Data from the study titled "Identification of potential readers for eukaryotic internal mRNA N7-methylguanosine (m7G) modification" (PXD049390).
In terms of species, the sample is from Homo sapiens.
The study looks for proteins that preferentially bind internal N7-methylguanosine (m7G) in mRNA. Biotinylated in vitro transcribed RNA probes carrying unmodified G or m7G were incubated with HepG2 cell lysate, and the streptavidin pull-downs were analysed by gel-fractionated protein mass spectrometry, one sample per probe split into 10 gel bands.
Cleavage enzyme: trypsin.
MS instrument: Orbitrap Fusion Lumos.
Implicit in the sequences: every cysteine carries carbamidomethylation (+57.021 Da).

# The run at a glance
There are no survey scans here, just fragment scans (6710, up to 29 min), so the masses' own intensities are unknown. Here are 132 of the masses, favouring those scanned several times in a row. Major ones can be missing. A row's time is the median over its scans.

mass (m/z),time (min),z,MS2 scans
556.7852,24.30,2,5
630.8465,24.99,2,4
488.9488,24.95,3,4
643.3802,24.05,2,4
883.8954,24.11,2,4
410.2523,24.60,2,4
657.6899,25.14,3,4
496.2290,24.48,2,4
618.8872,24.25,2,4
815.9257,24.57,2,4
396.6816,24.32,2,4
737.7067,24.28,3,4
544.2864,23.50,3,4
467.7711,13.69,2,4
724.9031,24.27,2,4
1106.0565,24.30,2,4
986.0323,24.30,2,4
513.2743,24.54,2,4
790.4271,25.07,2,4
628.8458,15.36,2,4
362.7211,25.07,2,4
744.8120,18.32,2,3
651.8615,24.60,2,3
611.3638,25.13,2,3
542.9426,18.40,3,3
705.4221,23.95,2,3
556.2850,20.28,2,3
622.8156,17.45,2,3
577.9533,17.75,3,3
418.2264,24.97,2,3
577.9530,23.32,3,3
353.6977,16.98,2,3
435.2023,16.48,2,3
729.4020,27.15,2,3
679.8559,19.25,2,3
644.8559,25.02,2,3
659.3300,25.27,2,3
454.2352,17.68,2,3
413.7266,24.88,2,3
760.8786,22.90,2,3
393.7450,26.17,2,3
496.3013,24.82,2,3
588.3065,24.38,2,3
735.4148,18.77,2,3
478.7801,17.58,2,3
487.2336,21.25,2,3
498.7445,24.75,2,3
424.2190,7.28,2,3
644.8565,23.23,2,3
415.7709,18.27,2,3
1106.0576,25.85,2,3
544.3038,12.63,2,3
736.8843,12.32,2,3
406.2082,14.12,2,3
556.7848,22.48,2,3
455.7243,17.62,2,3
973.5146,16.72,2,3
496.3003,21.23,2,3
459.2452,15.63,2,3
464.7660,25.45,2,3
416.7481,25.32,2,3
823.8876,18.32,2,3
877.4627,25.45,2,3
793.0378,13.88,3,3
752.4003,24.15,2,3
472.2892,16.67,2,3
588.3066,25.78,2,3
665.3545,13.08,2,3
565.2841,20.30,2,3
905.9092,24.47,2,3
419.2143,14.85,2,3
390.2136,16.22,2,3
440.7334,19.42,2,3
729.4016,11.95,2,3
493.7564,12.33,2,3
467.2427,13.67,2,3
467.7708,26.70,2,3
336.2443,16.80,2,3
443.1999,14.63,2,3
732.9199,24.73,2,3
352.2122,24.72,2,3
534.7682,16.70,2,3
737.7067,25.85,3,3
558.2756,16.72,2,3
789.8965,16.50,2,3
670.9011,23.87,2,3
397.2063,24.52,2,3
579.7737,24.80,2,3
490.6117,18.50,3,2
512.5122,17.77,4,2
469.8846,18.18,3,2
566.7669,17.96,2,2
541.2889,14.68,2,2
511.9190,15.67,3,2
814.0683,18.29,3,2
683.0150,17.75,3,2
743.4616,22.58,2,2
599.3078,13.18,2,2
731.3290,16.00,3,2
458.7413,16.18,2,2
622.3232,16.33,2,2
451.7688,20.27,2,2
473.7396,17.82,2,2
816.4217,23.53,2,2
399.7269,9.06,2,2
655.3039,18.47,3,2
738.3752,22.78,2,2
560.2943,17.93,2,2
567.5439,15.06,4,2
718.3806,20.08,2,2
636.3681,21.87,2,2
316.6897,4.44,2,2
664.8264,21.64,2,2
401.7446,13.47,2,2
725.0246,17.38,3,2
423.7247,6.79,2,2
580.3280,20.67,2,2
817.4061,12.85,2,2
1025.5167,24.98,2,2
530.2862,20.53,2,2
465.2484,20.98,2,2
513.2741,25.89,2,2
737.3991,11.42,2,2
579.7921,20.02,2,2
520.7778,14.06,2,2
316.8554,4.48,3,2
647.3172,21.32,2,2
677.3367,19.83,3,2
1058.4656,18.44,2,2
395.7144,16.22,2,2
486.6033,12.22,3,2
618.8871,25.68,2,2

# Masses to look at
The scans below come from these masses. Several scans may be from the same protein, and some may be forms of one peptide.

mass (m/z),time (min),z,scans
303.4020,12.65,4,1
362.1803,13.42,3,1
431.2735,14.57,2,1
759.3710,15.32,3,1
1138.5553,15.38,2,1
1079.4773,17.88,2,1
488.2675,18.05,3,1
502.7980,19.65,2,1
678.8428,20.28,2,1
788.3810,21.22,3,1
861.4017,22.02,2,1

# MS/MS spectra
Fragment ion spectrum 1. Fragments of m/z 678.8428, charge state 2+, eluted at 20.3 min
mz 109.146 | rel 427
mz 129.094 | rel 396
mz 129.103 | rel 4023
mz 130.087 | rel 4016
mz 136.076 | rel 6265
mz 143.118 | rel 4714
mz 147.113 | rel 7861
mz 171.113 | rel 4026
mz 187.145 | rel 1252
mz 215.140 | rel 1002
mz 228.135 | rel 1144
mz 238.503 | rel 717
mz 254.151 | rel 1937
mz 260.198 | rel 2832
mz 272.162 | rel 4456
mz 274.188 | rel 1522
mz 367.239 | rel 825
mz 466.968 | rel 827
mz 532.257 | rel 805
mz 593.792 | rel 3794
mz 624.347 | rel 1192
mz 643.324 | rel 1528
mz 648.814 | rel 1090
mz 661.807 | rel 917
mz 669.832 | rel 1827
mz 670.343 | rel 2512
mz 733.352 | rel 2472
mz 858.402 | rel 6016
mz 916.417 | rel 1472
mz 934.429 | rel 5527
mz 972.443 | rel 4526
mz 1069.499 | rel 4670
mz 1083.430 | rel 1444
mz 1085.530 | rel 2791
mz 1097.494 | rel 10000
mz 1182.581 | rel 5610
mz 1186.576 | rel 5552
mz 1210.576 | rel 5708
Marked peaks: 147.113 [y1]; 260.198 [y2]; 858.402 [y7]; 972.443 [y8]; 1085.530 [y9]; 1186.576 [y10]; 593.792 [y10^2+]; 643.324 [y11^2+]; 171.113 [b2]; 272.162 [b3]; 733.352 [b7]; 934.429 [b9]; 1097.494 [b10]; 1210.576 [b11]; 129.103 [y1-H2O]; 130.087 [y1-NH3]; 254.151 [b3-H2O]; 367.239 [b4-H2O]; 916.417 [b9-H2O]; 143.118 [a2]; 1069.499 [a10]; 1182.581 [a11]; 187.145 [TL-CO internal]; 215.140 [TL internal]; 228.135 [LN internal]; 136.076 [Y immonium]
Call: AVTLNPDNSYIK and a sodium ion in place of a proton (+21.982 Da), position not fixed by the fragments - 90%
From: Interferon-induced protein with tetratricopeptide repeats 5 (IFIT5, Q13325)

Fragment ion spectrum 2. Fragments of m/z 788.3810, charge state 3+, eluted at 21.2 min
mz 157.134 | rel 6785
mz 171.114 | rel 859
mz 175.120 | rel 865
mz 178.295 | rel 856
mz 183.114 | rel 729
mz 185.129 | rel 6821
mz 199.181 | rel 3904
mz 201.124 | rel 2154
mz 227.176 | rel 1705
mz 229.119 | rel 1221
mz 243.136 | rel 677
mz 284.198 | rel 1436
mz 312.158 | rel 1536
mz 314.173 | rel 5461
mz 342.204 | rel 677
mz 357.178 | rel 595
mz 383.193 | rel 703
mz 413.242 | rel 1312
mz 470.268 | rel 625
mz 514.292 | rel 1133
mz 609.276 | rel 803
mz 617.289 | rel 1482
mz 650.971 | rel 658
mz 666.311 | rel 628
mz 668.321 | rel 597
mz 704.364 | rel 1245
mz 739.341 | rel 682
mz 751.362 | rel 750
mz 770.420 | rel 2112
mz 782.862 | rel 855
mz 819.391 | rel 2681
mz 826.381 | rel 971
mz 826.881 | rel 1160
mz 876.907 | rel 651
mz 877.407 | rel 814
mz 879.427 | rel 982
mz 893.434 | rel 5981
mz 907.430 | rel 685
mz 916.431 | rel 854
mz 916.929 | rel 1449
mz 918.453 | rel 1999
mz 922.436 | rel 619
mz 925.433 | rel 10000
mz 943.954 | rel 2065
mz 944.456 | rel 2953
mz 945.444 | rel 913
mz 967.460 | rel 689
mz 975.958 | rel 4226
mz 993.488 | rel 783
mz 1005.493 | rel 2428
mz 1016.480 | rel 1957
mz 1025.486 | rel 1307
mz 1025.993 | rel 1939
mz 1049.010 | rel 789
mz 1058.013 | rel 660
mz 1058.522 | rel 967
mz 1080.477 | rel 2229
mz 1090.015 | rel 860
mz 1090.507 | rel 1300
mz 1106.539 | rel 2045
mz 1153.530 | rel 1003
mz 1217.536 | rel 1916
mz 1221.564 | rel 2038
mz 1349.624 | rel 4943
Marked peaks: 175.120 [y1]; 668.321 [y5]; 1080.477 [y8]; 1217.536 [y9]; 609.276 [y9^2+]; 739.341 [y11^2+]; 782.862 [y12^2+]; 826.381 [y13^2+]; 925.433 [y15^2+]; 975.958 [y16^2+]; 1025.486 [y17^2+]; 1090.015 [y18^2+]; 185.129 [b2]; 314.173 [b3]; 413.242 [b4]; 514.292 [b5]; 751.362 [y6-CH4SO]; 1153.530 [y9-CH4SO]; 893.434 [y15-CH4SO^2+]; 916.431 [y15-H2O^2+]; 916.929 [y15-NH3^2+]; 943.954 [y16-CH4SO^2+]; 993.488 [y17-CH4SO^2+]; 1016.480 [y17-H2O^2+]; 1058.013 [y18-CH4SO^2+]; 157.134 [a2]; 171.114 [GL internal]; 183.114 [VT-H2O internal]; 201.124 [VT internal]; 229.119 [EV internal]; 243.136 [LE internal]; 342.204 [LEV internal]; 826.881 [y13^2+ iso1]; 944.456 [y16-CH4SO^2+ iso1]; 1025.993 [y17^2+ iso1]; 1058.522 [y18-CH4SO^2+ iso1]
Call: ALEVTPTSSFLHHQM(+15.99)GLCYR - 99%
From: Interferon-induced protein with tetratricopeptide repeats 5 (IFIT5, Q13325)

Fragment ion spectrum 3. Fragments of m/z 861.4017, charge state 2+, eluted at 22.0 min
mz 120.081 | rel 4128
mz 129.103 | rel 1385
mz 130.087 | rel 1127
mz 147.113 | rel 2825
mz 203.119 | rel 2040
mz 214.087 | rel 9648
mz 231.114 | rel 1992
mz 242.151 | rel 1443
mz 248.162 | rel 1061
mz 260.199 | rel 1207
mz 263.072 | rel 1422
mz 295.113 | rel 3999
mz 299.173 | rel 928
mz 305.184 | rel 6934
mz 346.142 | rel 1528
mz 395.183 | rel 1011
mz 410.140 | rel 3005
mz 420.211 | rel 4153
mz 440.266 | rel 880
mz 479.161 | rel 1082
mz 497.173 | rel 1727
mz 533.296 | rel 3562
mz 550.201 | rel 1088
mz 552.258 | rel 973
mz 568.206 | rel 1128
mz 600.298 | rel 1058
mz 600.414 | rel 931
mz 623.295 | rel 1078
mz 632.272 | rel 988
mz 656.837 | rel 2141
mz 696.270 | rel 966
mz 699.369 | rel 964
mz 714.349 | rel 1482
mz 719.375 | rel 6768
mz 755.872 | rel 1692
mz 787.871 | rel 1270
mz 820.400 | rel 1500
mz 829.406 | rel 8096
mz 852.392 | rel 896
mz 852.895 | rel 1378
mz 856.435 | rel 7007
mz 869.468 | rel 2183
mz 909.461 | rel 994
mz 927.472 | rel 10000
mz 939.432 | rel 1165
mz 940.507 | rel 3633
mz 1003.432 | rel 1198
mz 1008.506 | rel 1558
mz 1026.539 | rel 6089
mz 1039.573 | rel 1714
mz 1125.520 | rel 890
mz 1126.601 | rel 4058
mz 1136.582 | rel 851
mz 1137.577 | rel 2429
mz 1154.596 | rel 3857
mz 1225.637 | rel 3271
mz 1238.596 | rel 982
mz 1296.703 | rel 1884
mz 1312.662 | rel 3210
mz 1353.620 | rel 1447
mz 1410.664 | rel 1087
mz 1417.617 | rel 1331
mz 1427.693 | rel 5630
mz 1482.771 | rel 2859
Marked peaks: 147.113 [y1]; 248.162 [y2]; 305.184 [y3]; 420.211 [y4]; 533.296 [y5]; 719.375 [y6]; 856.435 [y7]; 927.472 [y8]; 1026.539 [y9]; 1154.596 [y10]; 1225.637 [y11]; 1312.662 [y12]; 656.837 [y12^2+]; 1427.693 [y13]; 714.349 [y13^2+]; 787.871 [y14^2+]; 295.113 [b2]; 410.140 [b3]; 497.173 [b4]; 568.206 [b5]; 696.270 [b6]; 1003.432 [b9]; 1417.617 [b12]; 129.103 [y1-H2O]; 130.087 [y1-NH3]; 909.461 [y8-H2O]; 1136.582 [y10-H2O]; 1137.577 [y10-NH3]; 1410.664 [y13-NH3]; 755.872 [y14-CH4SO^2+]; 231.114 [b2-CH4SO]; 346.142 [b3-CH4SO]; 479.161 [b4-H2O]; 550.201 [b5-H2O]; 632.272 [b6-CH4SO]; 939.432 [b9-CH4SO]; 1125.520 [b10-CH4SO]; 1238.596 [b11-CH4SO]; 1353.620 [b12-CH4SO]; 829.406 [parent-CH4SO^2+]; 852.392 [parent-H2O^2+]; 852.895 [parent-NH3^2+]; 263.072 [M(+15.99)D internal]; 299.173 [AQV internal]; 395.183 [AHW internal]; 552.258 [HWLD internal]; 120.081 [F immonium]
Call: FM(+15.99)DSAQVAHWLDGTK - 99%
From: Band 4.1-like protein 5 (EPB41L5, Q9HCM4)

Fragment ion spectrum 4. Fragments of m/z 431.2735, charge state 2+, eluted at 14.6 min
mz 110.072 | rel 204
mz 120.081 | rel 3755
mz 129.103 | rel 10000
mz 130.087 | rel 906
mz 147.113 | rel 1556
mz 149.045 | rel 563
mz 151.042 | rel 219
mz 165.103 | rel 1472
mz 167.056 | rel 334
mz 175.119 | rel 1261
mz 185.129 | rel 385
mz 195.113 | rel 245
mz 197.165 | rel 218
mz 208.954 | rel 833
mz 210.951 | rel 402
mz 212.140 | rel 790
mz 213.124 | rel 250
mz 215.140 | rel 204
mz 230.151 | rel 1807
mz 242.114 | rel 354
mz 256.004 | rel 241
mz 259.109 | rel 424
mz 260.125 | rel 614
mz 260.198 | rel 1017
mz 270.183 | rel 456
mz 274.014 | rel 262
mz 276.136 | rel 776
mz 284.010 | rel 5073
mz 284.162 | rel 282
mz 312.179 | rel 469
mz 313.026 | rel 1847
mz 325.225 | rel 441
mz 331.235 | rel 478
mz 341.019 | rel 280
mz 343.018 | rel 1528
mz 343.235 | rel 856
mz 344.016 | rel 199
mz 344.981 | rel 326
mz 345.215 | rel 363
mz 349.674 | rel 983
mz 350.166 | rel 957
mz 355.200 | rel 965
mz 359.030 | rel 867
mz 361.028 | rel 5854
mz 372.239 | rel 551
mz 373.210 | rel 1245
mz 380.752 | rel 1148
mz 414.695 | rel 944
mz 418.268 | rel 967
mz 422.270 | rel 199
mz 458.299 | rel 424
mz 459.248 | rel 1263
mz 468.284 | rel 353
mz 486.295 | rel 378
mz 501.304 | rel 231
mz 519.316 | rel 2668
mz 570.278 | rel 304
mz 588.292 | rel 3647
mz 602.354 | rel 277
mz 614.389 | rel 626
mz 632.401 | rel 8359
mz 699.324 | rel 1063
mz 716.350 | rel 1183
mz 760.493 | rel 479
Marked peaks: 147.113 [y1]; 260.198 [y2]; 331.235 [y3]; 418.268 [y4]; 519.316 [y5]; 632.401 [y6]; 760.493 [y7]; 380.752 [y7^2+]; 230.151 [b2]; 343.235 [b3]; 602.354 [b6]; 129.103 [y1-H2O]; 130.087 [y1-NH3]; 501.304 [y5-H2O]; 614.389 [y6-H2O]; 372.239 [y7-NH3^2+]; 212.140 [b2-H2O]; 213.124 [b2-NH3]; 325.225 [b3-H2O]; 422.270 [parent-H2O^2+]; 242.114 [TSA-H2O internal]; 260.125 [TSA internal]; 373.210 [LTSA internal]
Call: TKLTSALK - 99%
From: Interferon-induced protein with tetratricopeptide repeats 5 (IFIT5, Q13325)

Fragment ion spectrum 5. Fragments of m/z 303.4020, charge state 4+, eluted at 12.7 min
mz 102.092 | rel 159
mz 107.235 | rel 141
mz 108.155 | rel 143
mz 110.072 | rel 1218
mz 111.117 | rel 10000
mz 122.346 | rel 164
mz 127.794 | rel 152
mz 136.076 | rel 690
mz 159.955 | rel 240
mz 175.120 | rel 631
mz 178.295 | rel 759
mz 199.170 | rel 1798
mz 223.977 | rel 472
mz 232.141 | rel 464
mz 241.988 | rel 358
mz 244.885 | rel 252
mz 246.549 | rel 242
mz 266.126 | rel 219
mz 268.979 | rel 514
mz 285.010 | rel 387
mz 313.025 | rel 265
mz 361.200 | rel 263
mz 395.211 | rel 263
Marked peaks: 175.120 [y1]; 232.141 [y2]; 395.211 [y3]; 266.126 [b2]; 361.200 [b3-H2O]; 110.072 [H immonium]; 136.076 [Y immonium]
Call: HQIHYHYGR - 98%
From: Interferon-induced protein with tetratricopeptide repeats 5 (IFIT5, Q13325)

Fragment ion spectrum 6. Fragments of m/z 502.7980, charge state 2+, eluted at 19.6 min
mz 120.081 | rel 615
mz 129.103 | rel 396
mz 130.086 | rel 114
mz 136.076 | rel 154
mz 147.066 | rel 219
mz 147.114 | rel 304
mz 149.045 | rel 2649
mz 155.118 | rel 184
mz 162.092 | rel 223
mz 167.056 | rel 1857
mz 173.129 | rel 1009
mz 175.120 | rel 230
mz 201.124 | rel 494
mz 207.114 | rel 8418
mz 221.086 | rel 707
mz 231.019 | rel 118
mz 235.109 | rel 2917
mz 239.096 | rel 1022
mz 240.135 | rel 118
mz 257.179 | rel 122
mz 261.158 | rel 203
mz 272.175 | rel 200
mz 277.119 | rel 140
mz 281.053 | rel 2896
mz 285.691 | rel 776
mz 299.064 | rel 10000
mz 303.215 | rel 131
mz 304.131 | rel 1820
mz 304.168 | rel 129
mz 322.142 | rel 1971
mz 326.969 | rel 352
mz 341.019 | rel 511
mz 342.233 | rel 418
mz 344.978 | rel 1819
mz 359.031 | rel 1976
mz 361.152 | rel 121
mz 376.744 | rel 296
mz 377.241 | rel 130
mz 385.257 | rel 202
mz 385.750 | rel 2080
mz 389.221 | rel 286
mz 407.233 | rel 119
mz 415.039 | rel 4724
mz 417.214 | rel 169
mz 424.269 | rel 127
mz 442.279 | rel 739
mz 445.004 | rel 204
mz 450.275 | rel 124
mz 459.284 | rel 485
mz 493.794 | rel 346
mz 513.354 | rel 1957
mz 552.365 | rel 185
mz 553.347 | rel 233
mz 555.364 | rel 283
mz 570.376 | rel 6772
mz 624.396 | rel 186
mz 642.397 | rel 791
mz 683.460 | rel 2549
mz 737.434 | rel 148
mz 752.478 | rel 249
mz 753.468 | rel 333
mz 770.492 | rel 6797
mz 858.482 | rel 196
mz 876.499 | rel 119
Marked peaks: 147.114 [y1]; 303.215 [y2]; 513.354 [y4]; 257.179 [y4^2+]; 570.376 [y5]; 285.691 [y5^2+]; 683.460 [y6]; 342.233 [y6^2+]; 770.492 [y7]; 385.750 [y7^2+]; 459.284 [y8^2+]; 235.109 [b2]; 322.142 [b3]; 858.482 [b8]; 129.103 [y1-H2O]; 130.086 [y1-NH3]; 553.347 [y5-NH3]; 752.478 [y7-H2O]; 753.468 [y7-NH3]; 376.744 [y7-H2O^2+]; 377.241 [y7-NH3^2+]; 450.275 [y8-H2O^2+]; 304.131 [b3-H2O]; 417.214 [b4-H2O]; 207.114 [a2]; 493.794 [parent-H2O^2+]; 173.129 [SL-CO internal]; 201.124 [SL internal]; 424.269 [GPLR internal]; 120.081 [F immonium]
Call: SFSLGPLRK - 99%
From: Interferon-induced protein with tetratricopeptide repeats 5 (IFIT5, Q13325)

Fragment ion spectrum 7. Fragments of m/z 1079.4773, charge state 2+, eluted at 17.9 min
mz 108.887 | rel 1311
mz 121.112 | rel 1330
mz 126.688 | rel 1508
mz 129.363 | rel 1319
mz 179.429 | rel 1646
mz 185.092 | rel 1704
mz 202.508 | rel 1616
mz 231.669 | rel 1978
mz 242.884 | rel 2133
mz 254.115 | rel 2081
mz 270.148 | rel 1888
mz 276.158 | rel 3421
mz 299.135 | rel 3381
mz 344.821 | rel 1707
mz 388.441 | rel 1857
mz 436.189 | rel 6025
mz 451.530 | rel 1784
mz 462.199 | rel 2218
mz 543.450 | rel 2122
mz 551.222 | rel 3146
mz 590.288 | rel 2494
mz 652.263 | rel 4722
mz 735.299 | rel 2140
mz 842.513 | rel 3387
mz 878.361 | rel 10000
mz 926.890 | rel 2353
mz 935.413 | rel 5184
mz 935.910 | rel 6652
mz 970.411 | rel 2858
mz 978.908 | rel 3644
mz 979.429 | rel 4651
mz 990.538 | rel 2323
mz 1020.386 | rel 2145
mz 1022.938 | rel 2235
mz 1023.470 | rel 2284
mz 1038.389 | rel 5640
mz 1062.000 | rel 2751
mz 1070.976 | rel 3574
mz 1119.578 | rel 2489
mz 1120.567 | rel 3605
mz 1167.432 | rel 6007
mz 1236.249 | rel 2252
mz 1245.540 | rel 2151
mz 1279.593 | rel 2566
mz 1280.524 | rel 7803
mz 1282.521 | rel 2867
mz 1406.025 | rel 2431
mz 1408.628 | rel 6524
Marked peaks: 276.158 [y2]; 436.189 [y3]; 551.222 [y4]; 652.263 [y5]; 878.361 [y7]; 1038.389 [y8]; 1167.432 [y9]; 1280.524 [y10]; 1408.628 [y11]; 935.413 [y15^2+]; 978.908 [y16^2+]; 990.538 [b9]; 1119.578 [b10]; 1279.593 [b11]; 1020.386 [y8-H2O]; 926.890 [y15-NH3^2+]; 970.411 [y16-NH3^2+]; 270.148 [b3-H2O]; 185.092 [SP internal]; 299.135 [PSN internal]; 462.199 [PSNY internal]; 935.910 [y15^2+ iso1]
Call: LSSPSNYKLECPETDCEK selected as M+1 - 99%
From: Interferon-induced protein with tetratricopeptide repeats 5 (IFIT5, Q13325)

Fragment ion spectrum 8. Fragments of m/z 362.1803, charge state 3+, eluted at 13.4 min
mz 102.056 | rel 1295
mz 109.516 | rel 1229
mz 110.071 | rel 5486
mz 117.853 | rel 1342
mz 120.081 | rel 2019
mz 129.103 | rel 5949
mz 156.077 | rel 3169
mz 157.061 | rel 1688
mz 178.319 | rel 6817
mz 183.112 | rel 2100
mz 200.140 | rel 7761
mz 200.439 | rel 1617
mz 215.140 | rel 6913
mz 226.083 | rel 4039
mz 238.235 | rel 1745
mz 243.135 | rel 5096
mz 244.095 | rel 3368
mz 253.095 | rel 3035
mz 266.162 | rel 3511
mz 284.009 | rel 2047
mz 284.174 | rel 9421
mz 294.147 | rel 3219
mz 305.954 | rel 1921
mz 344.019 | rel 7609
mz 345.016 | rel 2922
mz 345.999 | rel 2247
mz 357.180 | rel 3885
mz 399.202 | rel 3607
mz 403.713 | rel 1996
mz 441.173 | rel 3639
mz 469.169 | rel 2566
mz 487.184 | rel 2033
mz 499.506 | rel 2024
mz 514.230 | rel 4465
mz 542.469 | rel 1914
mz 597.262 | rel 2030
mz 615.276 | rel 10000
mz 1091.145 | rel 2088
Marked peaks: 284.174 [y2]; 399.202 [y3]; 514.230 [y4]; 615.276 [y5]; 243.135 [b2]; 357.180 [b3]; 129.103 [y1-H2O]; 266.162 [y2-H2O]; 597.262 [y5-H2O]; 215.140 [a2]; 469.169 [TDDH internal]; 102.056 [E immonium]; 110.071 [H immonium]
Call: LENITDDHK - 99%
From: Interferon-induced protein with tetratricopeptide repeats 5 (IFIT5, Q13325)

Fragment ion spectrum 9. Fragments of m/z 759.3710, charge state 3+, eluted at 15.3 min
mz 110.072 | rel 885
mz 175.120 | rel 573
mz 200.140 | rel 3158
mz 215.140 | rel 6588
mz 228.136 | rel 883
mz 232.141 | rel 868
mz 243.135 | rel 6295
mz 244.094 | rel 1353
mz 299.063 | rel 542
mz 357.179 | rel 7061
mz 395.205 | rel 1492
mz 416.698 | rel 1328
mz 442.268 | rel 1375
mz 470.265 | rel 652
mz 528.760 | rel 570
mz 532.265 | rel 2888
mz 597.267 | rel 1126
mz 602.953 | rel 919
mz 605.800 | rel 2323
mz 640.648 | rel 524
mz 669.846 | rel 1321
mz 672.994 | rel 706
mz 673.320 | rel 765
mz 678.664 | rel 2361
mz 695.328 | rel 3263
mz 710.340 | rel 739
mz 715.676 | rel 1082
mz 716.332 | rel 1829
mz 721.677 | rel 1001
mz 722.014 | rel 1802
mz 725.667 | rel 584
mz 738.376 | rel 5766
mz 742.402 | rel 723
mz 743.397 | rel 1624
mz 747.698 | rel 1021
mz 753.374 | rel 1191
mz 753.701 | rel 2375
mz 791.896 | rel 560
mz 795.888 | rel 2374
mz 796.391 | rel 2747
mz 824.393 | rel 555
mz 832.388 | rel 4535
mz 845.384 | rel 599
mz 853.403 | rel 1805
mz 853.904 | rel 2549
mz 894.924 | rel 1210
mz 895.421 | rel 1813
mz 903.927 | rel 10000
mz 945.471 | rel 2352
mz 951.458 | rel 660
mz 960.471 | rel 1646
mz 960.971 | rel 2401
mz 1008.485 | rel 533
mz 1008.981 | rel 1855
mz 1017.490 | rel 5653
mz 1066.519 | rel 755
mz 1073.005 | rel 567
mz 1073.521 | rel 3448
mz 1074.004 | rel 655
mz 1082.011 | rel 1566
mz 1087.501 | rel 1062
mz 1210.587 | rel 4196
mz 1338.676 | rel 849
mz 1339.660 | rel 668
Against scan 5, the neutral mass is about 1065.51 Da heavier. Recurring here: scan 5's y1, y2 and y3.
Marked peaks: 175.120 [y1]; 232.141 [y2]; 395.205 [y3]; 532.265 [y4]; 695.328 [y5]; 832.388 [y6]; 416.698 [y6^2+]; 945.471 [y7]; 1073.521 [y8]; 1210.587 [y9]; 605.800 [y9^2+]; 1338.676 [y10]; 669.846 [y10^2+]; 738.376 [y11^2+]; 795.888 [y12^2+]; 853.403 [y13^2+]; 903.927 [y14^2+]; 960.471 [y15^2+]; 640.648 [y15^3+]; 1017.490 [y16^2+]; 678.664 [y16^3+]; 1082.011 [y17^2+]; 721.677 [y17^3+]; 243.135 [b2]; 357.179 [b3]; 470.265 [b4]; 1066.519 [b9]; 528.760 [y8-NH3^2+]; 894.924 [y14-H2O^2+]; 895.421 [y14-NH3^2+]; 951.458 [y15-H2O^2+]; 1008.485 [y16-H2O^2+]; 1008.981 [y16-NH3^2+]; 1073.005 [y17-H2O^2+]; 215.140 [a2]; 442.268 [a4]; 753.374 [parent-H2O^3+]; 753.701 [parent-NH3^3+]; 200.140 [NI-CO internal]; 228.136 [NI internal]; 244.094 [EN internal]; 110.072 [H immonium]; 722.014 [y17^3+ iso1]; 796.391 [y12^2+ iso1]; 853.904 [y13^2+ iso1]; 960.971 [y15^2+ iso1]
Call: LENITDDHKHQIHYHYGR - 99%
From: Interferon-induced protein with tetratricopeptide repeats 5 (IFIT5, Q13325)

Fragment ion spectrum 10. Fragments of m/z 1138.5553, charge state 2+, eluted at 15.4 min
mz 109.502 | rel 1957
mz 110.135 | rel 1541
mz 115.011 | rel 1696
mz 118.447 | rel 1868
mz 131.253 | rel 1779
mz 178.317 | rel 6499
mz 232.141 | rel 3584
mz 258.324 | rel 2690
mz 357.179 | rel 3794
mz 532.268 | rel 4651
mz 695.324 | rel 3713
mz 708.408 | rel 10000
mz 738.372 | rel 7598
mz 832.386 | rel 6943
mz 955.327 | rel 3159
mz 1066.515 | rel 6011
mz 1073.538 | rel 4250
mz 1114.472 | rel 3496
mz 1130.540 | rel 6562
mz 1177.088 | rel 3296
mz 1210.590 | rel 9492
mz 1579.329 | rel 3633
The same neutral mass as scan 9, in a different charge state and at about the same time. Shared peaks include that scan's b9, y2, y4, y5, y6, y8, y9 and y11^2+.
Marked peaks: 232.141 [y2]; 532.268 [y4]; 695.324 [y5]; 832.386 [y6]; 1073.538 [y8]; 1210.590 [y9]; 738.372 [y11^2+]; 357.179 [b3]; 1066.515 [b9]
Call: LENITDDHKHQIHYHYGR - 90%
From: Interferon-induced protein with tetratricopeptide repeats 5 (IFIT5, Q13325)

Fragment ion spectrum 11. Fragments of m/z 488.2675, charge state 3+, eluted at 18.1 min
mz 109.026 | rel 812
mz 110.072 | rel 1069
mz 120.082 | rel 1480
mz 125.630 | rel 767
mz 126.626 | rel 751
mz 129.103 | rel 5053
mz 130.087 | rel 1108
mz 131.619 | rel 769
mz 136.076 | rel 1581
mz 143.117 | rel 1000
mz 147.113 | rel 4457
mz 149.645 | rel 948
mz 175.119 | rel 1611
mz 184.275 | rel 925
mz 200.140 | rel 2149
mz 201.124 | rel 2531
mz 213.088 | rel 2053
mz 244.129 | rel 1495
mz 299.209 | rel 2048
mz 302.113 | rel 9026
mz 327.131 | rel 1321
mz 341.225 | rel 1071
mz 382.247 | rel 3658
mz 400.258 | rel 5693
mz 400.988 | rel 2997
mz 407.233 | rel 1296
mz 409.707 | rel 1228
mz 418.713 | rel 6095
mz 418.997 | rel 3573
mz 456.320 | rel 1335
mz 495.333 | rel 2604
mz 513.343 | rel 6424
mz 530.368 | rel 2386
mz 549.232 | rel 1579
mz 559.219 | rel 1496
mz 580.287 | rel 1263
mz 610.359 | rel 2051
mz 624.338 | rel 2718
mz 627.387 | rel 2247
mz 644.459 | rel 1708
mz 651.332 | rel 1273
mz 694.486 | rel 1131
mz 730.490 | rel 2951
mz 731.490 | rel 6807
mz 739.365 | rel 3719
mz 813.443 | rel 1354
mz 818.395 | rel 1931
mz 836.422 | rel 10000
Marked peaks: 147.113 [y1]; 624.338 [y5]; 739.365 [y6]; 836.422 [y7]; 418.713 [y7^2+]; 200.140 [b2]; 299.209 [b3]; 400.258 [b4]; 513.343 [b5]; 627.387 [b6]; 129.103 [y1-H2O]; 130.087 [y1-NH3]; 409.707 [y7-H2O^2+]; 382.247 [b4-H2O]; 495.333 [b5-H2O]; 610.359 [b6-NH3]; 201.124 [VT internal]; 213.088 [PD internal]; 327.131 [NPD internal]; 136.076 [Y immonium]
Call: KAVTLNPDNSYIK - 99%
From: Interferon-induced protein with tetratricopeptide repeats 5 (IFIT5, Q13325)

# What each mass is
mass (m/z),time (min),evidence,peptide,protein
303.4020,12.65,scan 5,HQIHYHYGR,IFIT5
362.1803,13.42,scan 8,LENITDDHK,IFIT5
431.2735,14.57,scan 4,TKLTSALK,IFIT5
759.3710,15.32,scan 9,LENITDDHKHQIHYHYGR,IFIT5
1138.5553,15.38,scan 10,LENITDDHKHQIHYHYGR,IFIT5
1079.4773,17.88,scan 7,LSSPSNYKLECPETDCEK selected as M+1,IFIT5
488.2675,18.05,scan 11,KAVTLNPDNSYIK,IFIT5
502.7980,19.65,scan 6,SFSLGPLRK,IFIT5
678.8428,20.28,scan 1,"AVTLNPDNSYIK and a sodium ion in place of a proton (+21.982 Da), position not fixed by the fragments",IFIT5
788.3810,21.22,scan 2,ALEVTPTSSFLHHQM(+15.99)GLCYR,IFIT5
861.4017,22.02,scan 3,FM(+15.99)DSAQVAHWLDGTK,EPB41L5

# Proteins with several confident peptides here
- Scans 1, 2, 4, 5, 6, 7, 8, 9, 10 and 11: 9 peptides of Interferon-induced protein with tetratricopeptide repeats 5 (IFIT5, Q13325). These scans cover residues 127-144, 198-218, 275-294, 367-384 and 414-421 of its 482 residues.